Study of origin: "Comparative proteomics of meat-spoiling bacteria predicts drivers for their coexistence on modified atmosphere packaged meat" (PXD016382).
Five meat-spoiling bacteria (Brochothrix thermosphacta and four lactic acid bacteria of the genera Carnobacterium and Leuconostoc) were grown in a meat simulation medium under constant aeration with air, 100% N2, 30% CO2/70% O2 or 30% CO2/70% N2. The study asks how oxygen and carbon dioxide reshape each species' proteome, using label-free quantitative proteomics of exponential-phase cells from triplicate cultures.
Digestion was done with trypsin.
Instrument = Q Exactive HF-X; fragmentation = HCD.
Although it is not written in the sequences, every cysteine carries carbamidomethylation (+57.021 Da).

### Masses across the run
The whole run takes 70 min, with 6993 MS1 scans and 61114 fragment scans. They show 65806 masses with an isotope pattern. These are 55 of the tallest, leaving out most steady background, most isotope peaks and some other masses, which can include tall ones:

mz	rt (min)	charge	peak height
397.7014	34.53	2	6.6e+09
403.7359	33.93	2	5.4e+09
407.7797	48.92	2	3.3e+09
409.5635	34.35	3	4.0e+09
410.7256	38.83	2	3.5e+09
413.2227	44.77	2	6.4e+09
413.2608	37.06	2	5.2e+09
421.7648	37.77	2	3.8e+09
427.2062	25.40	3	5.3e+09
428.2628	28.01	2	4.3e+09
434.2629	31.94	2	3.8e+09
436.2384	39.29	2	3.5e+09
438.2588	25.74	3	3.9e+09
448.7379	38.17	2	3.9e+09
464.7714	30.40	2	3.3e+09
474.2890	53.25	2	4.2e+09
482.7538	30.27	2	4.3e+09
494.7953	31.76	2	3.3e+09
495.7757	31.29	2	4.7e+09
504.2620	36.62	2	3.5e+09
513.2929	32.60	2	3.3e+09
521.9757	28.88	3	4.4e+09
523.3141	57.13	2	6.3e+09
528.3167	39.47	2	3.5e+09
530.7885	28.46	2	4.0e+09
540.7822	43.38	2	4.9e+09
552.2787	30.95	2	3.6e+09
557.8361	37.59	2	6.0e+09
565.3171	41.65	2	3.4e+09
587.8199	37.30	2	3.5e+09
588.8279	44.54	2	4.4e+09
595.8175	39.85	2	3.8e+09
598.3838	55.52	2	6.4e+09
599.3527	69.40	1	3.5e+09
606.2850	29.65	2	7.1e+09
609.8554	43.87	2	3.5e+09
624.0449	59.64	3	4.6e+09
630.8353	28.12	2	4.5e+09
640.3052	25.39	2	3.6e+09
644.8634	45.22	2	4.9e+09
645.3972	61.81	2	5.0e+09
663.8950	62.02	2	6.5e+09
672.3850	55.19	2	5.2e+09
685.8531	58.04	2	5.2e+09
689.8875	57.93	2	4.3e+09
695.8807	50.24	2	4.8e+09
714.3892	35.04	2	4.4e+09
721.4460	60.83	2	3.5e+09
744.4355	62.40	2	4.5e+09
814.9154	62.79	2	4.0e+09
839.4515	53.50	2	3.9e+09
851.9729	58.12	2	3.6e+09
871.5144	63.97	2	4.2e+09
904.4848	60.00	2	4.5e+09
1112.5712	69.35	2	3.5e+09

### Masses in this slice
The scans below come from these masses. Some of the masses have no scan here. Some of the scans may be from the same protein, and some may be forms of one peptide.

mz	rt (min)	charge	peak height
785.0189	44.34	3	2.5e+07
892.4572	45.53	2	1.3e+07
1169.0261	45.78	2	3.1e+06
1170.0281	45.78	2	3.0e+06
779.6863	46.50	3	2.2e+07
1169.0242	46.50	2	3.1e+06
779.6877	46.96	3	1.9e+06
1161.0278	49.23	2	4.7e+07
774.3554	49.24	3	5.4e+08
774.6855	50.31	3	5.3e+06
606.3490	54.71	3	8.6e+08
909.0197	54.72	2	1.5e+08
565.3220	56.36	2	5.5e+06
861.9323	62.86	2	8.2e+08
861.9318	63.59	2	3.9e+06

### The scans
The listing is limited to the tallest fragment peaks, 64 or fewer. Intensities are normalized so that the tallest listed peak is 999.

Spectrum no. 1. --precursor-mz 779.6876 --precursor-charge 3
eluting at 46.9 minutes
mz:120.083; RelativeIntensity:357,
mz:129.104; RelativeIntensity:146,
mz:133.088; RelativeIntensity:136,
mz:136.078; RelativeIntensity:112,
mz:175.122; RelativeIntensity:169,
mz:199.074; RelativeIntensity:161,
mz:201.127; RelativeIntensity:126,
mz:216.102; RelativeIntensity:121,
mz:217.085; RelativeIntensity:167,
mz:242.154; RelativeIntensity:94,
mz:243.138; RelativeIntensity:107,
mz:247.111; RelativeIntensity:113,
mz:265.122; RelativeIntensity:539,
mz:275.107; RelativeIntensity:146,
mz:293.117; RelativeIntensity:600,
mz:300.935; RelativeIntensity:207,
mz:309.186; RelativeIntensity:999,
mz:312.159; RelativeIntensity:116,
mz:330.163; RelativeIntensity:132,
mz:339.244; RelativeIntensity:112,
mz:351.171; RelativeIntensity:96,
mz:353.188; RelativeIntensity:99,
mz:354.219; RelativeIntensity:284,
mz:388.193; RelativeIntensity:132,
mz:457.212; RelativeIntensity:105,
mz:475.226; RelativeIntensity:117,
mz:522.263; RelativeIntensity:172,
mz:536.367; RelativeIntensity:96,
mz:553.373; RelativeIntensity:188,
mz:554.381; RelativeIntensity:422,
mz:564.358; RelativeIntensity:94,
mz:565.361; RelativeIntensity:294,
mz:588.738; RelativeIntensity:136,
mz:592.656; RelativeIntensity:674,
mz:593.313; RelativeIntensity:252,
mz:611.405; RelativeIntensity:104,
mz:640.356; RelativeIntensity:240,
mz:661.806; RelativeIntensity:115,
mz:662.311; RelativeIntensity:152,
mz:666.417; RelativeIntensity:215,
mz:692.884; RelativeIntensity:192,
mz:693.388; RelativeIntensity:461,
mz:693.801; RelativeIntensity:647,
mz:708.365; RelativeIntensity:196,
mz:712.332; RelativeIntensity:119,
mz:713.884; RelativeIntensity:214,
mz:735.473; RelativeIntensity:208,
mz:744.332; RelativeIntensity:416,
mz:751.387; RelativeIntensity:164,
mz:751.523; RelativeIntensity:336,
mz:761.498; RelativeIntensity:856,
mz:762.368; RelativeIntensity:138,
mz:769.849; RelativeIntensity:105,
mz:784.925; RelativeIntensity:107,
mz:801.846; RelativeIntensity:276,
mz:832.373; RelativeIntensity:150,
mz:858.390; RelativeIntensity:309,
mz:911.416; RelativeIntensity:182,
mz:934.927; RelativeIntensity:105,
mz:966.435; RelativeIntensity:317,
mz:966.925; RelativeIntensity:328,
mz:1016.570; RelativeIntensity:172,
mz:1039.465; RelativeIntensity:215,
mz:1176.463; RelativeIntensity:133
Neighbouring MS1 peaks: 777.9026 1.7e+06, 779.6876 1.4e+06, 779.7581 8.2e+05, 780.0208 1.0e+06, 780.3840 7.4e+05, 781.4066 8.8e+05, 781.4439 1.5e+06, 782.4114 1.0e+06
What each peak is: y1 175.122, y7 832.373, y11 1176.463, y11^2 588.738, y13^2 693.801, y14^2 744.332, y15^2 801.846, y16^2 858.390, y18^2 966.435, b2 293.117, y13-64^2 661.806, y14-64^2 712.332, y15-64^2 769.849, b2-18 275.107, b3-18 388.193, b4-18 475.226, a2 265.122, imm. Y 136.078, y13-64^2 isotope 662.311
Peptide matches:
* EYLSELDTPIGDGDHGM(ox)NMAR, probability 0.55
* EYLSELDTPIGDGDHGMNM(ox)AR, probability 0.35

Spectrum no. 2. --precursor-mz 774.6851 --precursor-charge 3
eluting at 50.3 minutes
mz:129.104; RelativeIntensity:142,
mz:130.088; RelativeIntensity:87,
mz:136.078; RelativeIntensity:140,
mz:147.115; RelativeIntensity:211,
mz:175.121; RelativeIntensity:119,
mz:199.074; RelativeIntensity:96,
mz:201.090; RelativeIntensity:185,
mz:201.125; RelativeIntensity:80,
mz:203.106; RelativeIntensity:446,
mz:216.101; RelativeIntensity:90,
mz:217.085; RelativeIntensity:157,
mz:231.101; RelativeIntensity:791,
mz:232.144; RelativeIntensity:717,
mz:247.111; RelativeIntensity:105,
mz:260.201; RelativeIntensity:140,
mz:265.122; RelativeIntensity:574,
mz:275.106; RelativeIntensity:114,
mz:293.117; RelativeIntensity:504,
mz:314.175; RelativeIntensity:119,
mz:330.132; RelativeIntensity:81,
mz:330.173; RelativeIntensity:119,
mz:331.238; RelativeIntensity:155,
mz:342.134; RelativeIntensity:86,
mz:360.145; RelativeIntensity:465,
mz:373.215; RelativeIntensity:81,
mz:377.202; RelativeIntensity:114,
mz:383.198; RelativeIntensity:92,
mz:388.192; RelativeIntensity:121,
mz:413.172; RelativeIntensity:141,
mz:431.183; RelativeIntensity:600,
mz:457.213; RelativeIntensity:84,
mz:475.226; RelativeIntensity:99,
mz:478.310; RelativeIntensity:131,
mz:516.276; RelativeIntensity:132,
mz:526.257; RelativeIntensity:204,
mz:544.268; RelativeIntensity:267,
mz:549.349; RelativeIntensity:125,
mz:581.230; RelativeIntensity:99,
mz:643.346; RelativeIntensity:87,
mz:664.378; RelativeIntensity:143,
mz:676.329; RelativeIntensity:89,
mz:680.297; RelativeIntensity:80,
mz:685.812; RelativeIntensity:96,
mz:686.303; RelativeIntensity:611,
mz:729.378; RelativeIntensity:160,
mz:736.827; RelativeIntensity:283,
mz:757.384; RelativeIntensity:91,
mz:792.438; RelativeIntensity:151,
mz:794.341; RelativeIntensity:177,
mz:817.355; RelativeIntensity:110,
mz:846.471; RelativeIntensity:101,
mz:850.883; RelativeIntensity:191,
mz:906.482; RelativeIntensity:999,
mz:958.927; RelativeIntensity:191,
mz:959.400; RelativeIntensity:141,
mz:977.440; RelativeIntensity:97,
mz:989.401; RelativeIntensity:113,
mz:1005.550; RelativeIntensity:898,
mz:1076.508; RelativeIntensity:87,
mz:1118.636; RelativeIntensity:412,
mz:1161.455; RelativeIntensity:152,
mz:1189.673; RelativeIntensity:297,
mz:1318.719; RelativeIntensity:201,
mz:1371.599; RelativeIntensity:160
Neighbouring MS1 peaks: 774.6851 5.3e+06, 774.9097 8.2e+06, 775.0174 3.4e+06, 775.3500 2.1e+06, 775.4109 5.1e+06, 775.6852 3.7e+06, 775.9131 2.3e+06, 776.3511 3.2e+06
What each peak is: y1 175.121, y3 377.202, y6 680.297, y7 817.355, y9 989.401, y11 1161.455, y11^2 581.230, y13 1371.599, y13^2 686.303, y14^2 736.827, y15^2 794.341, y16^2 850.883, y18^2 958.927, b2 293.117, b2-18 275.106, b3-18 388.192, b4-18 475.226, a2 265.122, internal LSE 330.173, internal PIGD 383.198, imm. Y 136.078
Peptide matches:
* EYLSELDTPIGDGDHGMN(deam)MAR, probability 0.95

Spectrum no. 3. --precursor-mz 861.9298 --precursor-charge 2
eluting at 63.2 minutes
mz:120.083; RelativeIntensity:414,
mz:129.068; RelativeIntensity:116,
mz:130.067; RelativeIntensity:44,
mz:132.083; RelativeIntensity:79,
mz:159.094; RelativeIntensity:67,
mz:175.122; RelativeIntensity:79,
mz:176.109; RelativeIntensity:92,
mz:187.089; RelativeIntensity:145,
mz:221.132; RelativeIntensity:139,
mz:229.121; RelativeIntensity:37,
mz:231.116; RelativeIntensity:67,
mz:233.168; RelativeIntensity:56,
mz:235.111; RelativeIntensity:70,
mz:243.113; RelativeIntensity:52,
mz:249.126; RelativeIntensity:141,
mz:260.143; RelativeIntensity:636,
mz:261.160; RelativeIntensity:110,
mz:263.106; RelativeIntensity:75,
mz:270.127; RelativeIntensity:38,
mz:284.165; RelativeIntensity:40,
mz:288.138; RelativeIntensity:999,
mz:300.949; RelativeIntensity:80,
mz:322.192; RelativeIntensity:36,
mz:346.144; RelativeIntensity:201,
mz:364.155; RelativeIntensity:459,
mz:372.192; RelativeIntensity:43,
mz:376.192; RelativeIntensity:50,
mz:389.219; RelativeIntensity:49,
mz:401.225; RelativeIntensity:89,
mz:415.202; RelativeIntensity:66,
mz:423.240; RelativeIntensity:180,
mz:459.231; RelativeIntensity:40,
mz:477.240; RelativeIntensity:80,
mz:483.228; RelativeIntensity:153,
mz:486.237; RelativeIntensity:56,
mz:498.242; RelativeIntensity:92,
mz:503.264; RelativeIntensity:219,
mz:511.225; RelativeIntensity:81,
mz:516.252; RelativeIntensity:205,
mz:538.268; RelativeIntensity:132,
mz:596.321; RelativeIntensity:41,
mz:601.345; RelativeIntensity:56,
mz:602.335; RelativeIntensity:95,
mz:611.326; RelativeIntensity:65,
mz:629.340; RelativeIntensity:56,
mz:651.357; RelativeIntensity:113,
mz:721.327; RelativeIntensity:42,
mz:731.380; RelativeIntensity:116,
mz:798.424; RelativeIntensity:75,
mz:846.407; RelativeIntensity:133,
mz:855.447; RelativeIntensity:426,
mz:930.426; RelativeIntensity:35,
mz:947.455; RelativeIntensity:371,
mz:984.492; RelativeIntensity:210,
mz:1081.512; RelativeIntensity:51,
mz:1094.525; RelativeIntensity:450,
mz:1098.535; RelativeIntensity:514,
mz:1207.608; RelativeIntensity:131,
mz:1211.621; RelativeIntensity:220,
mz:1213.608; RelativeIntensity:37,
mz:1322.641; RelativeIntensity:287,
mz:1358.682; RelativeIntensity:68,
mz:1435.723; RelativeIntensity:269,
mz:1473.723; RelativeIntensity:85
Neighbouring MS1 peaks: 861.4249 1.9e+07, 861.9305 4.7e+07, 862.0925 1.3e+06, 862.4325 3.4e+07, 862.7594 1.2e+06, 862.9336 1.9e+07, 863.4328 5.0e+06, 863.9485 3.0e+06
What each peak is: y2 261.160, y3 389.219, y4 503.264, y5 602.335, y6 731.380, y7 846.407, y8 947.455, y9 1094.525, y10 1207.608, y11 1322.641, y12 1435.723, b2 288.138, b3 401.225, b4 516.252, b5 629.340, y3-17 372.192, y4-17 486.237, y8-17 930.426, b2-18 270.127, b4-18 498.242, b5-18 611.326, a2 260.143, a5 601.345, internal FT-28 221.132, internal LD 229.121, internal FT-18 231.116, internal NQ 243.113, internal FT 249.126, internal FTD-18 346.144, internal FTD 364.155, internal DLF 376.192, internal WLD 415.202, internal DLFT 477.240, imm. F 120.083, imm. W 159.094
Peptide matches:
* TWLDLFTDEVNQNK, probability 0.99

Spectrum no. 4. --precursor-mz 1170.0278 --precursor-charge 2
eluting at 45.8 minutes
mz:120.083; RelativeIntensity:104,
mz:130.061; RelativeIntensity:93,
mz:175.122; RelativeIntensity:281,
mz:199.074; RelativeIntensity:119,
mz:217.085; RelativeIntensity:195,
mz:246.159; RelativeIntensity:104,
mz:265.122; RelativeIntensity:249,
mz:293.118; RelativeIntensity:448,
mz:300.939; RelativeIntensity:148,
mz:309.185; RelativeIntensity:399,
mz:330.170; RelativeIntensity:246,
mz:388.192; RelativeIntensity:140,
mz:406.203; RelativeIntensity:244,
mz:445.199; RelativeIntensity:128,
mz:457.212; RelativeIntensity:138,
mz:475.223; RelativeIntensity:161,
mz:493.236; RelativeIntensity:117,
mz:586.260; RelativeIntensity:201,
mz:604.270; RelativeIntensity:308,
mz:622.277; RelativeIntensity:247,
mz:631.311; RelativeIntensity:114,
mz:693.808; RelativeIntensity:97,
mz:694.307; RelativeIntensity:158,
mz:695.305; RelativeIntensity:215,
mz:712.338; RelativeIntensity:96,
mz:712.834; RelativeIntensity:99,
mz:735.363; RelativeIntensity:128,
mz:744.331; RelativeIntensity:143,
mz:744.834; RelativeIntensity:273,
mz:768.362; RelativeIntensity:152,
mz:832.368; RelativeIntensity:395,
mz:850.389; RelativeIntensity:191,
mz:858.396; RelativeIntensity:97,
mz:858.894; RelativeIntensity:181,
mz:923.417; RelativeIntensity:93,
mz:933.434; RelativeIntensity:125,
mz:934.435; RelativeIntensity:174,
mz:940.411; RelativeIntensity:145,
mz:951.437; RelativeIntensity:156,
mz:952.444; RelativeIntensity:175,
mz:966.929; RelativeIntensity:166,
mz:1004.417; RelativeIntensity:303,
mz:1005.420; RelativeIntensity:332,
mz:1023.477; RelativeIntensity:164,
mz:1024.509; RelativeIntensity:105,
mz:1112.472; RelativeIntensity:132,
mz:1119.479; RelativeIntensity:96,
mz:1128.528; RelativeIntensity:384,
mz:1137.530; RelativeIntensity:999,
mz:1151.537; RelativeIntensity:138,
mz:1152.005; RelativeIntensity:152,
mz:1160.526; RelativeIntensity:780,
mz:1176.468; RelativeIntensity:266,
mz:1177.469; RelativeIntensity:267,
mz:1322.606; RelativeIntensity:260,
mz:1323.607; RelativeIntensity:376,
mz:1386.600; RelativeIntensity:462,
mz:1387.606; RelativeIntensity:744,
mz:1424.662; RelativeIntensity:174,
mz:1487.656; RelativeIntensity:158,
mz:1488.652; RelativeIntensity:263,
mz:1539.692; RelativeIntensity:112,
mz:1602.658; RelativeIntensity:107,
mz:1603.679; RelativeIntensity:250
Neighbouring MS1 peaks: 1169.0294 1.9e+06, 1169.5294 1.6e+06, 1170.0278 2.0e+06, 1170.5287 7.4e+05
What each peak is: y1 175.122, y2 246.159, y6 695.305, y7 832.368, y9 1004.417, y11 1176.468, y13 1386.600, y13^2 693.808, y14 1487.656, y14^2 744.331, y16^2 858.396, b2 293.118, b3 406.203, b4 493.236, b5 622.277, b6 735.363, b7 850.389, b8 951.437, y6-64 631.311, y7-64 768.362, y9-64 940.411, y11-64 1112.472, y13-64 1322.606, b3-18 388.192, b4-18 475.223, b5-18 604.270, b8-18 933.434, a2 265.122, internal LSE 330.170, internal SELD 445.199, y13^2 isotope 694.307, y14^2 isotope 744.834, y16^2 isotope 858.894, b8-18 isotope 934.435, b8 isotope 952.444, y9 isotope 1005.420, y11 isotope 1177.469, y13-64 isotope 1323.607, y13 isotope 1387.606, y14 isotope 1488.652
Peptide matches:
* EYLSELDTPIGDGDHGM(ox)NMAR picked at isotope +2, probability 0.55
* EYLSELDTPIGDGDHGMNM(ox)AR picked at isotope +2, probability 0.45

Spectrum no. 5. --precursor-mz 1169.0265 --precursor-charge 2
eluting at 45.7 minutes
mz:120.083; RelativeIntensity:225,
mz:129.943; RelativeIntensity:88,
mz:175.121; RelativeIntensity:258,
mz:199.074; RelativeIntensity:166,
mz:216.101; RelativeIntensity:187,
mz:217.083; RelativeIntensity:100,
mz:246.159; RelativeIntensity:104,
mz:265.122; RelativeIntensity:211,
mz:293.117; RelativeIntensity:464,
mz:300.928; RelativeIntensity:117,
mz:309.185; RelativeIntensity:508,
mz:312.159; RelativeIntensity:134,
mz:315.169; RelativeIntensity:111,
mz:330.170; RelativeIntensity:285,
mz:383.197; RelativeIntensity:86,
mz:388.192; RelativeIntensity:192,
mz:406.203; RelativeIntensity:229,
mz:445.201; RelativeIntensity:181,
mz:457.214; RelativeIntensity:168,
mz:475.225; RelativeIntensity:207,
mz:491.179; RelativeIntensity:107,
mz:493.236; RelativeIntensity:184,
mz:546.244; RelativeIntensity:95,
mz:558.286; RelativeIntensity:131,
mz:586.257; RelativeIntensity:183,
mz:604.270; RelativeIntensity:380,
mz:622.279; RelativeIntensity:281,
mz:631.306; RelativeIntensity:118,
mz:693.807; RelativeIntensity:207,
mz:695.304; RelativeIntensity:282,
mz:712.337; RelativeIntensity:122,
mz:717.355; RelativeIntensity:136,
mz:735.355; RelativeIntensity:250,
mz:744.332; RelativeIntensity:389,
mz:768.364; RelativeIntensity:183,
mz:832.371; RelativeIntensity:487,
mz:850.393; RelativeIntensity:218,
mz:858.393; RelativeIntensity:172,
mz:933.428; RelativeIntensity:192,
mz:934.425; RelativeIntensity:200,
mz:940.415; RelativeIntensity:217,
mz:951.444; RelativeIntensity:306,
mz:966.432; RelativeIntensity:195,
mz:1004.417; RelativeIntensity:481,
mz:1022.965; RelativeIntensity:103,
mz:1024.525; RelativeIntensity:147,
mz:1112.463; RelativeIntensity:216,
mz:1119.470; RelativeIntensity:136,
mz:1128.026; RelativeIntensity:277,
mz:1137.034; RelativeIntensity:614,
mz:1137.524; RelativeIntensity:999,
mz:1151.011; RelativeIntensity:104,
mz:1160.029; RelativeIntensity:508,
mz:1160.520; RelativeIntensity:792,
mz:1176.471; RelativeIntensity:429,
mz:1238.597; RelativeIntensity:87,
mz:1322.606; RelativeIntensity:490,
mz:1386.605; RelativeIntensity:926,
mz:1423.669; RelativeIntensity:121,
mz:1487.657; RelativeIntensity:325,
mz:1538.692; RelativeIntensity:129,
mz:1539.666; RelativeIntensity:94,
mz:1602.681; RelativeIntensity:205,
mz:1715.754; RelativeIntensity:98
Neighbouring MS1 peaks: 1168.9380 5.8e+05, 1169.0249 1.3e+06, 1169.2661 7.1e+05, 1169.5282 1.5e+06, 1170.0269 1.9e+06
Compared with scan 2, the neutral mass is about 15.00 Da heavier. Shared peaks include scan 2's b2 and y1. Shifted by that mass: scan 2's y6 to 695.304, y7 to 832.371, y9 to 1004.417, y11 to 1176.471, y13 to 1386.605.
What each peak is: y1 175.121, y2 246.159, y6 695.304, y7 832.371, y9 1004.417, y11 1176.471, y13 1386.605, y13^2 693.807, y14 1487.657, y14^2 744.332, y15 1602.681, y16^2 858.393, y18^2 966.432, y19^2 1022.965, b2 293.117, b3 406.203, b4 493.236, b5 622.279, b7 850.393, b8 951.444, y6-64 631.306, y7-64 768.364, y9-64 940.415, y11-64 1112.463, y13-64 1322.606, y14-64^2 712.337, y15-64 1538.692, y18-64^2 934.425, b3-18 388.192, b4-18 475.225, b5-18 604.270, b6-18 717.355, b8-18 933.428, a2 265.122, prec-18^2 1160.029, prec-17^2 1160.520, internal SE-18 199.074, internal SE 217.083, internal LSE-18 312.159, internal LSE 330.170, internal PIGD 383.197, internal SELD 445.201
Peptide matches:
* EYLSELDTPIGDGDHGM(ox)NMAR, probability 0.55
* EYLSELDTPIGDGDHGMNM(ox)AR, probability 0.45

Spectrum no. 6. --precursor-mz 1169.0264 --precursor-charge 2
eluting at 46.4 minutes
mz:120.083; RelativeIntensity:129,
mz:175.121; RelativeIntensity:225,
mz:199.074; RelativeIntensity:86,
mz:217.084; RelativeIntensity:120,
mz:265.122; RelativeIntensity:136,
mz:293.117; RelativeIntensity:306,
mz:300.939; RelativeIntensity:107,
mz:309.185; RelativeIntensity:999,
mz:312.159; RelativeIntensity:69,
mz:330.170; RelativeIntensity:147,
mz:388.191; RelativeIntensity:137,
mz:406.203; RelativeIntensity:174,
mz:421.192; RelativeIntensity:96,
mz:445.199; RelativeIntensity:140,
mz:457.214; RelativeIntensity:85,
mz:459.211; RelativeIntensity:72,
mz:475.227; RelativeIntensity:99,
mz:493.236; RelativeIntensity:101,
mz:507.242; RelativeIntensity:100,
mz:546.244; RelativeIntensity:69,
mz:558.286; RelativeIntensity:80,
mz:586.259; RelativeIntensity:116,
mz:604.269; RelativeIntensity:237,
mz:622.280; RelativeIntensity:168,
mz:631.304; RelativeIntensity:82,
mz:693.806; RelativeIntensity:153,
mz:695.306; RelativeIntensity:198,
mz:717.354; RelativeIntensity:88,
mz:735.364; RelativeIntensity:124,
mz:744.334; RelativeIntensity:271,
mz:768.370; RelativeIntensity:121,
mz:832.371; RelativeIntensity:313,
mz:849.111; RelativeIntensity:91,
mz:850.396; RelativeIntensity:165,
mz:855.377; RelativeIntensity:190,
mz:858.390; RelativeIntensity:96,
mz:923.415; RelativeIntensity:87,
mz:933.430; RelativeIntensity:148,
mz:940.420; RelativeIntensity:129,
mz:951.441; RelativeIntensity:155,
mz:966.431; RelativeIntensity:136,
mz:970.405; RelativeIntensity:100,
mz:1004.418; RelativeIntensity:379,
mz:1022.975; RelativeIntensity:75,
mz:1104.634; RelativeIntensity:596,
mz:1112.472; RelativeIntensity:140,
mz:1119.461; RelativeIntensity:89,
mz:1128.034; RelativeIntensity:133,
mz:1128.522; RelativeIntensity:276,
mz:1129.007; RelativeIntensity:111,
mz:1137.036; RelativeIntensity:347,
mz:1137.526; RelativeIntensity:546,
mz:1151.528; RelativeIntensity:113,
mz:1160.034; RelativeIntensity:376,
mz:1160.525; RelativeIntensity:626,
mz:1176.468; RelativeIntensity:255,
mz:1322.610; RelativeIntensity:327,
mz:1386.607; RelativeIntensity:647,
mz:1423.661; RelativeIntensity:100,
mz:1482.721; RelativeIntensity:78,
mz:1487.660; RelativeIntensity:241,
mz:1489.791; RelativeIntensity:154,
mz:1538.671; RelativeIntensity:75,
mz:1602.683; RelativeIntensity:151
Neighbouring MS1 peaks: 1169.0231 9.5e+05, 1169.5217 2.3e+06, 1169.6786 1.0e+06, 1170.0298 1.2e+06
Against scan 2, this peptide measures about 15.00 Da heavier. Recurring here: that scan's b2 and y1. Shifted by that mass: scan 2's y6 to 695.306, y7 to 832.371, y9 to 1004.418, y11 to 1176.468, y13 to 1386.607.
What each peak is: y1 175.121, y4 507.242, y6 695.306, y7 832.371, y9 1004.418, y11 1176.468, y13 1386.607, y13^2 693.806, y14 1487.660, y14^2 744.334, y15 1602.683, y16^2 858.390, y18^2 966.431, y19^2 1022.975, b2 293.117, b3 406.203, b4 493.236, b5 622.280, b6 735.364, b7 850.396, b8 951.441, y6-64 631.304, y7-64 768.370, y9-64 940.420, y11-64 1112.472, y13-64 1322.610, y14-64 1423.661, b3-18 388.191, b4-18 475.227, b5-18 604.269, b6-18 717.354, b8-18 933.430, a2 265.122, internal SE-18 199.074, internal SE 217.084, internal LSE-18 312.159, internal LSE 330.170, internal SELD 445.199
Peptide matches:
* EYLSELDTPIGDGDHGMNM(ox)AR, probability 0.95
* EYLSELDTPIGDGDHGM(ox)NMAR, probability 0.05

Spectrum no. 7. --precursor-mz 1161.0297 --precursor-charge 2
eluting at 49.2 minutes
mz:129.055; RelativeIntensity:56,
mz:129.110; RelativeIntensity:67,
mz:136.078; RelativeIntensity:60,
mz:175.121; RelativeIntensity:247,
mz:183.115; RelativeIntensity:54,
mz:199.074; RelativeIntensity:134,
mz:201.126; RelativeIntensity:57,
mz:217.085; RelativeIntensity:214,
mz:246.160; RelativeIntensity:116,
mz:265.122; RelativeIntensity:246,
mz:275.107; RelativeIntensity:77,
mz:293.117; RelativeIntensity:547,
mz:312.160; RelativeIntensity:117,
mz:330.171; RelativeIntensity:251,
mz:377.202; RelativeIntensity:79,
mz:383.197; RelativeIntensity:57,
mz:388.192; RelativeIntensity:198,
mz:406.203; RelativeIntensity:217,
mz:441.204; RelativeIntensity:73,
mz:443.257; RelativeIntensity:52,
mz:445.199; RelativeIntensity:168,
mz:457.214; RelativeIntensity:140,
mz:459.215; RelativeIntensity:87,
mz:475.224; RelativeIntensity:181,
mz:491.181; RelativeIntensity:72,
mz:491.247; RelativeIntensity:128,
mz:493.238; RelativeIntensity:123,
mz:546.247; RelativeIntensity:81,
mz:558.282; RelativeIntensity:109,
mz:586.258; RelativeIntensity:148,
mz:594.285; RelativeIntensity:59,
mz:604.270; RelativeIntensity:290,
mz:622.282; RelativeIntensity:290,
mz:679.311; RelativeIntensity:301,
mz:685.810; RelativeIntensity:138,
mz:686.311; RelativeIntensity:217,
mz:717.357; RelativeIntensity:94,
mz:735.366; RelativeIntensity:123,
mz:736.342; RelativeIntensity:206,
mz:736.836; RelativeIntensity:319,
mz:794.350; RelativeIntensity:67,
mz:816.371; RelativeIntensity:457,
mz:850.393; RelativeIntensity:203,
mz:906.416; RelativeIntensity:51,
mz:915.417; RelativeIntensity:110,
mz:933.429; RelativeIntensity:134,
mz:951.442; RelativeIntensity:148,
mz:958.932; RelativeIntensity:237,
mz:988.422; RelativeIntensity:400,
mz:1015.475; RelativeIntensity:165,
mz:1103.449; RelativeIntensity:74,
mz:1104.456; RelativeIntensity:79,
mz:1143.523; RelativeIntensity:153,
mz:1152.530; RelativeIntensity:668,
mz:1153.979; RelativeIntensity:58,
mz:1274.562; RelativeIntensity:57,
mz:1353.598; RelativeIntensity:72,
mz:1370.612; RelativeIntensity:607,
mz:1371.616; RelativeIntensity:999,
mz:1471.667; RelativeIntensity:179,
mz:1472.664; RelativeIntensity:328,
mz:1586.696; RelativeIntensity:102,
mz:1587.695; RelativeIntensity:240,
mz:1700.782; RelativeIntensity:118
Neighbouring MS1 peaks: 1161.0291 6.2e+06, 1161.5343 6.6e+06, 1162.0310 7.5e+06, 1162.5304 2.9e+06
Against scan 2, this peptide measures about 0.99 Da lighter. Recurring here: that scan's b2, y1 and y3. Shifted by that mass, divided by the ion's charge: scan 2's y6 to 679.311, y7 to 816.371, y9 to 988.422, y13 to 1370.612, y13^2 to 685.810.
What each peak is: y1 175.121, y2 246.160, y3 377.202, y4 491.247, y6 679.311, y7 816.371, y9 988.422, y10 1103.449, y13 1370.612, y13^2 685.810, y14 1471.667, y14^2 736.342, y15 1586.696, b2 293.117, b3 406.203, b4 493.238, b5 622.282, b6 735.366, b7 850.393, b8 951.442, y13-17 1353.598, b2-18 275.107, b3-18 388.192, b4-18 475.224, b5-18 604.270, b6-18 717.357, b8-18 933.429, a2 265.122, a5 594.285, internal LS-18 183.115, internal SE-18 199.074, internal LS 201.126, internal SE 217.085, internal LSE-18 312.160, internal LSE 330.171, internal PIGD 383.197, internal LSEL 443.257, internal SELD 445.199, internal ELDT 459.215, imm. Y 136.078, y13^2 isotope 686.311, y10 isotope 1104.456, y13 isotope 1371.616
Peptide matches:
* EYLSELDTPIGDGDHGMNMAR, probability 0.99

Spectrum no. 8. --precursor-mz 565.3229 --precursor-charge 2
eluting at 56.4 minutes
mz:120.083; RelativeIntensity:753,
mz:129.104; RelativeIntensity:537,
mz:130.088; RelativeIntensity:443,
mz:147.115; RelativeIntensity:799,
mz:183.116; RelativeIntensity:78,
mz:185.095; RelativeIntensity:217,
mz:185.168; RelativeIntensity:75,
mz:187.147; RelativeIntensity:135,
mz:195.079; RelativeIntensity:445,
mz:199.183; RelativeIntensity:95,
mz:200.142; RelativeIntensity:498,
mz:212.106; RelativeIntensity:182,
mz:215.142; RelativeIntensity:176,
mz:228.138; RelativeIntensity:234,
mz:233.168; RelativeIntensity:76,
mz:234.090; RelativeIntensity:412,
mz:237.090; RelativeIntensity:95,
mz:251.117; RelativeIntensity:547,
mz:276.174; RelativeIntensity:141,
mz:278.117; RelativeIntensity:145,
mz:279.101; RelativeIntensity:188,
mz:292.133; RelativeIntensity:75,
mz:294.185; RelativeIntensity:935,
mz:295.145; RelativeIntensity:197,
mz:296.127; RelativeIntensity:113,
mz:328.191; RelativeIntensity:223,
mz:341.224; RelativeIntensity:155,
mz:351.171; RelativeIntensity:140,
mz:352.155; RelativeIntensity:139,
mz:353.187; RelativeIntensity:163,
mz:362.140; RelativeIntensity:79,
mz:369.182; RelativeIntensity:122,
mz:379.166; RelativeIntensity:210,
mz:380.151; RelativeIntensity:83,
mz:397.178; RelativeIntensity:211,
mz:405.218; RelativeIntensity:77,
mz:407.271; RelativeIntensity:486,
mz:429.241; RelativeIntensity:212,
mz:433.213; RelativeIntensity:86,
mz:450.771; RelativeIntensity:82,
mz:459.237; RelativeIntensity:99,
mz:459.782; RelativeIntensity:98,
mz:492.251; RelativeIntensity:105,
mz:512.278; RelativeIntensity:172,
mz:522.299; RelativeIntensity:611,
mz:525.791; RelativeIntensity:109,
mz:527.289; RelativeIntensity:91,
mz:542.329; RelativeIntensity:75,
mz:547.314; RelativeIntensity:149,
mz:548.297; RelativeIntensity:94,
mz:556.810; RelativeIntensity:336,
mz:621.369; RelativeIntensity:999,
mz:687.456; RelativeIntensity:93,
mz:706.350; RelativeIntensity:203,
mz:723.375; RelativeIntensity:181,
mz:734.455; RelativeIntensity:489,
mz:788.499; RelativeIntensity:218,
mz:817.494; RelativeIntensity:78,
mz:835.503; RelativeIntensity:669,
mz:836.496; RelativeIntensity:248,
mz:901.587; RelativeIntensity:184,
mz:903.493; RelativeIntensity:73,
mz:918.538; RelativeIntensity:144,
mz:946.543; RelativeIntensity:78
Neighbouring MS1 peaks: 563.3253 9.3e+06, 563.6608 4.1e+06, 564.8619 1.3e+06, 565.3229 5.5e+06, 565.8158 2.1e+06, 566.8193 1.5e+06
What each peak is: y1 147.115, y2 294.185, y3 407.271, y4 522.299, y5 621.369, y6 734.455, y7 835.503, y8 918.538, b2 212.106, b3 295.145, b7 723.375, y1-18 129.104, y1-17 130.088, y2-18 276.174, y7-18 817.494, y8-18^2 450.771, b2-17 195.079, b3-17 278.117, b4-17 379.166, b5-17 492.251, b7-17 706.350, prec-17^2 556.810, internal T(-h2o)T 185.095, internal TL-28 187.147, internal TL 215.142, internal LVD 328.191, internal TLVD 429.241, imm. F 120.083
Peptide matches:
* NPT(-h2o)TLVDIFK, probability 0.85

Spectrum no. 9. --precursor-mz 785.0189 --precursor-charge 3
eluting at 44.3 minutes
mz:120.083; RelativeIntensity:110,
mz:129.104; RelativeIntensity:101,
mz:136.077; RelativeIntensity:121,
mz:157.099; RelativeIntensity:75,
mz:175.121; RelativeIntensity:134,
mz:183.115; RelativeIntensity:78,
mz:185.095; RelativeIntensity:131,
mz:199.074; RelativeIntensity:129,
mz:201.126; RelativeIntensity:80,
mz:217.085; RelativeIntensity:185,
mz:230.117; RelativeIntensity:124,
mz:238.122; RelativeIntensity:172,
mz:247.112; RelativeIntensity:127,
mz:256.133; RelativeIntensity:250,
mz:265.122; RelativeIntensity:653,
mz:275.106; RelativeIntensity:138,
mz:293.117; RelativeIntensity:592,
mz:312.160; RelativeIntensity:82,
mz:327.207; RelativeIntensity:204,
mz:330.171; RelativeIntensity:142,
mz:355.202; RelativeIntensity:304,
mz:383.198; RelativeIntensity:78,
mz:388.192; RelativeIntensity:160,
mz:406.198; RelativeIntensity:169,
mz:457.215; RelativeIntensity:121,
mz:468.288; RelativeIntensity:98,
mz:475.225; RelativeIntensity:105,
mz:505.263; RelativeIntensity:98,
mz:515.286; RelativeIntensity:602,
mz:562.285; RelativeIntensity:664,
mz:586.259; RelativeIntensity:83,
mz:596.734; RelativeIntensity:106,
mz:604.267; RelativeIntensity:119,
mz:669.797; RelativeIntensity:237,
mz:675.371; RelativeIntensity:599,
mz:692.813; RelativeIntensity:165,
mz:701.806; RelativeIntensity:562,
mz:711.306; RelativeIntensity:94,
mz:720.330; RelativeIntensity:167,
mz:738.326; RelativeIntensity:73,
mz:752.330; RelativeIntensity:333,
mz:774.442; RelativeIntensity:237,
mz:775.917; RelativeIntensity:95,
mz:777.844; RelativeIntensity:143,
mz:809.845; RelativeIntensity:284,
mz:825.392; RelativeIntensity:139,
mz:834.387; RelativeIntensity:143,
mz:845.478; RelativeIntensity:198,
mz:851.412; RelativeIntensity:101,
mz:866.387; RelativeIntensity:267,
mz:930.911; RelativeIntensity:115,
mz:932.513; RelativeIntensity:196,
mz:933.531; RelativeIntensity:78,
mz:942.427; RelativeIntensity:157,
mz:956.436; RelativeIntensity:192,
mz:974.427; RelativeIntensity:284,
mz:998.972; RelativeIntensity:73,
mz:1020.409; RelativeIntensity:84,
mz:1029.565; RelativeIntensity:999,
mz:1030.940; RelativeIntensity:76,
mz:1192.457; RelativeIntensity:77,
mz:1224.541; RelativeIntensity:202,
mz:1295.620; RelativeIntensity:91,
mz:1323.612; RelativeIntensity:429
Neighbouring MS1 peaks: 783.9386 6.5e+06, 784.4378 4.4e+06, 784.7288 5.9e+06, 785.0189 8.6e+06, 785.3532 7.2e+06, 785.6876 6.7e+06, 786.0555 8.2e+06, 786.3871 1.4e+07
Relative to scan 6, the neutral mass is about 16.00 Da heavier. The peaks in common include scan 6's b2, b3 and y1. Moved by the same mass, divided by the ion's charge: scan 6's y6 to 711.306, y9 to 1020.409, y11 to 1192.457, y13^2 to 701.806, y14^2 to 752.330.
What each peak is: y1 175.121, y6 711.306, y9 1020.409, y11 1192.457, y11^2 596.734, y13^2 701.806, y14^2 752.330, y15^2 809.845, y16^2 866.387, y17^2 930.911, y18^2 974.427, b2 293.117, b3 406.198, y14-64^2 720.330, y15-64^2 777.844, y16-64^2 834.387, y18-64^2 942.427, b2-18 275.106, b3-18 388.192, b4-18 475.225, b5-18 604.267, a2 265.122, internal LSE-18 312.160, internal LSE 330.171, internal PIGD 383.198, imm. Y 136.077
Peptide matches:
* EYLSELDTPIGDGDHGM(ox)NM(ox)AR, probability 0.99

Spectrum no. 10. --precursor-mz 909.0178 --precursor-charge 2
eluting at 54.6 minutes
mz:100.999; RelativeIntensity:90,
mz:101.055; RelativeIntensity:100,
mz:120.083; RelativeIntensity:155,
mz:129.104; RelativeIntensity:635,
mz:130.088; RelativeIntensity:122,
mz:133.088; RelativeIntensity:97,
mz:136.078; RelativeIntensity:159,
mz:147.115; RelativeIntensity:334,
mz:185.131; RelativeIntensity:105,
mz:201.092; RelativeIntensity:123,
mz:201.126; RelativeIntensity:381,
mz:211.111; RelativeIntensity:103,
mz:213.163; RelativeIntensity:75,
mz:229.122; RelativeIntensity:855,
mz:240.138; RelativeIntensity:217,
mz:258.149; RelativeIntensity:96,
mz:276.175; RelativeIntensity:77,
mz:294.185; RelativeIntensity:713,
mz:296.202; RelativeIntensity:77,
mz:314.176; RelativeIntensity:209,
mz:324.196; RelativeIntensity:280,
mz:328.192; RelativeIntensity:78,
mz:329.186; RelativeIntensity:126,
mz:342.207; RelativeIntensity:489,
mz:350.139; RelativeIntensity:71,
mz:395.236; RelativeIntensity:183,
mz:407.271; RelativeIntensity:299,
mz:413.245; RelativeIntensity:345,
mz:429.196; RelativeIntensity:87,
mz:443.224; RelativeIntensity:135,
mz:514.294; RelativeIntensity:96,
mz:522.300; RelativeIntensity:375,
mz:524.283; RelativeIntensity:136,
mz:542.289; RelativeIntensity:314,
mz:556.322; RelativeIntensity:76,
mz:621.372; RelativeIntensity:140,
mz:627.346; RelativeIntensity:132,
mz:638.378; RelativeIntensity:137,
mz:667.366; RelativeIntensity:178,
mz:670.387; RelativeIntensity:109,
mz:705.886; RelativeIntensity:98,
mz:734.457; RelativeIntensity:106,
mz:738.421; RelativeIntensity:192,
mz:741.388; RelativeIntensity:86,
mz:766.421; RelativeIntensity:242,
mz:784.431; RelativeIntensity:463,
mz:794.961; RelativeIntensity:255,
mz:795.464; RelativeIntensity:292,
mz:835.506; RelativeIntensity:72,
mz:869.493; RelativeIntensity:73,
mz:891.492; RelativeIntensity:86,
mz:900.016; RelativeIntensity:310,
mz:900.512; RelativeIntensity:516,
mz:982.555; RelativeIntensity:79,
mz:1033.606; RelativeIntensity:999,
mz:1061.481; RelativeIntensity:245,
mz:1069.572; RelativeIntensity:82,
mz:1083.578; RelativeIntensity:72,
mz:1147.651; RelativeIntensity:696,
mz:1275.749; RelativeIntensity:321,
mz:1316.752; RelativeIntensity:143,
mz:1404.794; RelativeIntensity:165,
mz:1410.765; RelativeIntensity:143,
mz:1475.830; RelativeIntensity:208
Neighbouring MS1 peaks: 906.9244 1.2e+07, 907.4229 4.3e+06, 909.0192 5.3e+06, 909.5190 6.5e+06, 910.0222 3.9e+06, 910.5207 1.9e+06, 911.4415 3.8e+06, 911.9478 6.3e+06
Against scan 8, this peptide measures about 687.39 Da heavier. Recurring here: that scan's y1, y2, y3, y4, y5, y6 and y7. Moved by the same mass: that scan's b7 to 1410.765 (b13 here).
What each peak is: y1 147.115, y2 294.185, y3 407.271, y4 522.300, y5 621.372, y6 734.457, y7 835.506, y9 1033.606, y10 1147.651, y11 1275.749, y11^2 638.378, y12 1404.794, y13 1475.830, y13^2 738.421, y14^2 794.961, b2 229.122, b3 342.207, b4 413.245, b5 542.289, b6 670.387, b7 784.431, b10 1083.578, b13 1410.765, b13^2 705.886, y1-18 129.104, y1-17 130.088, y2-18 276.175, b2-18 211.111, b3-18 324.196, b4-18 395.236, b5-18 524.283, b7-18 766.421, a2 201.126, a5 514.294, prec-18^2 900.016, prec-17^2 900.512, internal IA 185.131, internal AE 201.092, internal VI 213.163, internal EK-18 240.138, internal EK 258.149, internal IAE 314.176, internal LVD 328.192, internal AEK 329.186, internal PTTLVD 627.346, imm. F 120.083, y14^2 isotope 795.464
Peptide matches:
* EVIAEKNPTTLVDIFK, probability 0.99

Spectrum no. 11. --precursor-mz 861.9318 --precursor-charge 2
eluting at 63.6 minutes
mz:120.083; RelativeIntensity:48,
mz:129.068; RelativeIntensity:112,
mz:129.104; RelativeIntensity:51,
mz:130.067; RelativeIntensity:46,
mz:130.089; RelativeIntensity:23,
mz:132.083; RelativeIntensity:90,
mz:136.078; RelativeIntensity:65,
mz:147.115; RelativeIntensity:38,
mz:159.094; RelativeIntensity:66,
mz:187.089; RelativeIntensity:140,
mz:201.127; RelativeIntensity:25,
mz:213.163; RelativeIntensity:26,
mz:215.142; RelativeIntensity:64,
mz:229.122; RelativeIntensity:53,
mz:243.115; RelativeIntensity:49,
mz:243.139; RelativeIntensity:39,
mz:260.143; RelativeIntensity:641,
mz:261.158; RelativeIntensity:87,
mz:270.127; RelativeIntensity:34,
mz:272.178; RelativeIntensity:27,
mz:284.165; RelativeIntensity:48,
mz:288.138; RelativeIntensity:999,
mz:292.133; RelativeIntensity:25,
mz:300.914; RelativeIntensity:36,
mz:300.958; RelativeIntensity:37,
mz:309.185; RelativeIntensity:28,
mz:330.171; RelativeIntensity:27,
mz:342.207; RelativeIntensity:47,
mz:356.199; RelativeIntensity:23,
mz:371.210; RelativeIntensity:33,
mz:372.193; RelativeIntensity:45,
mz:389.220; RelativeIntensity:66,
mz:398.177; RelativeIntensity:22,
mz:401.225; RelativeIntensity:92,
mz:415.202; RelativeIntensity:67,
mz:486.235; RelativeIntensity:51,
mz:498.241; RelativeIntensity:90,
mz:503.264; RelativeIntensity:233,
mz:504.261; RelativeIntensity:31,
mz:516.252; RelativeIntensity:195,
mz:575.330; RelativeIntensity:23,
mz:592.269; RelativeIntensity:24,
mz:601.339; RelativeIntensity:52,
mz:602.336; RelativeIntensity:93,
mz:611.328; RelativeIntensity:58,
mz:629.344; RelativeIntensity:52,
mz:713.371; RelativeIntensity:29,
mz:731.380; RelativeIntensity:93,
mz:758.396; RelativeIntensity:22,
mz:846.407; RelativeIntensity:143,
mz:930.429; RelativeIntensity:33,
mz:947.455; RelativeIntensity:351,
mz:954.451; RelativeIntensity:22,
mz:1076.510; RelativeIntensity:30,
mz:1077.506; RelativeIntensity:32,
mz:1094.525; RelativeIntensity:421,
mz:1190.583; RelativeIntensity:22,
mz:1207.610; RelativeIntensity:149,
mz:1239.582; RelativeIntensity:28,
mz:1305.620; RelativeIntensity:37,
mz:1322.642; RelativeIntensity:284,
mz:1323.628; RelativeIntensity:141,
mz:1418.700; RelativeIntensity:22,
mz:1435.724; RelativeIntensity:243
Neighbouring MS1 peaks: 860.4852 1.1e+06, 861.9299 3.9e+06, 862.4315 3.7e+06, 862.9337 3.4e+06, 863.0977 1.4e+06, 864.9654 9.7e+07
The same precursor as scan 3 and at about the same time. The peaks in common include that scan's y5, y6, y7, y8, y9, y10, y11 and y12.
What each peak is: y1 147.115, y2 261.158, y3 389.220, y4 503.264, y5 602.336, y6 731.380, y7 846.407, y8 947.455, y9 1094.525, y10 1207.610, y11 1322.642, y12 1435.724, b2 288.138, b3 401.225, b4 516.252, b5 629.344, y1-18 129.104, y1-17 130.089, y3-18 371.210, y3-17 372.193, y4-17 486.235, y6-18 713.371, y8-17 930.429, y9-18 1076.510, y9-17 1077.506, y10-17 1190.583, y11-17 1305.620, y12-17 1418.700, b2-18 270.127, b4-18 498.241, b5-18 611.328, b6-18 758.396, a2 260.143, a5 601.339, internal LD-28 201.127, internal LD 229.122, internal LDL 342.207, internal WLD 415.202, imm. F 120.083, imm. W 159.094
Peptide matches:
* TWLDLFTDEVNQNK, probability 0.99

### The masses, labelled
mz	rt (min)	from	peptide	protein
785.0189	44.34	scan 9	EYLSELDTPIGDGDHGM(ox)NM(ox)AR	dhaL
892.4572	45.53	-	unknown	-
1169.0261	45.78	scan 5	EYLSELDTPIGDGDHGM(ox)NMAR (site uncertain)	dhaL
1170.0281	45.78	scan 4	EYLSELDTPIGDGDHGM(ox)NMAR picked at isotope +2 (site uncertain)	dhaL
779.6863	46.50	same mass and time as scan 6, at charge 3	EYLSELDTPIGDGDHGMNM(ox)AR (site uncertain)	dhaL
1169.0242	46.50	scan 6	EYLSELDTPIGDGDHGMNM(ox)AR (site uncertain)	dhaL
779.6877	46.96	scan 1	EYLSELDTPIGDGDHGM(ox)NMAR (site uncertain)	dhaL
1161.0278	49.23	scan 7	EYLSELDTPIGDGDHGMNMAR	dhaL
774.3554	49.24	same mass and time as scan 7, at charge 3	EYLSELDTPIGDGDHGMNMAR	dhaL
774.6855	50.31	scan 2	EYLSELDTPIGDGDHGMN(deam)MAR	dhaL
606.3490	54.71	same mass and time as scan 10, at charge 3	EVIAEKNPTTLVDIFK	dhaL
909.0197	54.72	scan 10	EVIAEKNPTTLVDIFK	dhaL
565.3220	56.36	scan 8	NPT(-h2o)TLVDIFK	dhaL
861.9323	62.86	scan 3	TWLDLFTDEVNQNK	dhaL
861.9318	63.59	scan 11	TWLDLFTDEVNQNK	dhaL

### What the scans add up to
- Scans 1, 2, 3, 4, 5, 6, 7, 8, 9, 10 and 11: 4 peptides of phosphoenolpyruvate--glycerone phosphotransferase (dhaL, A0A2R8A430). These scans cover residues 8-42 and 49-64 of its 193 residues.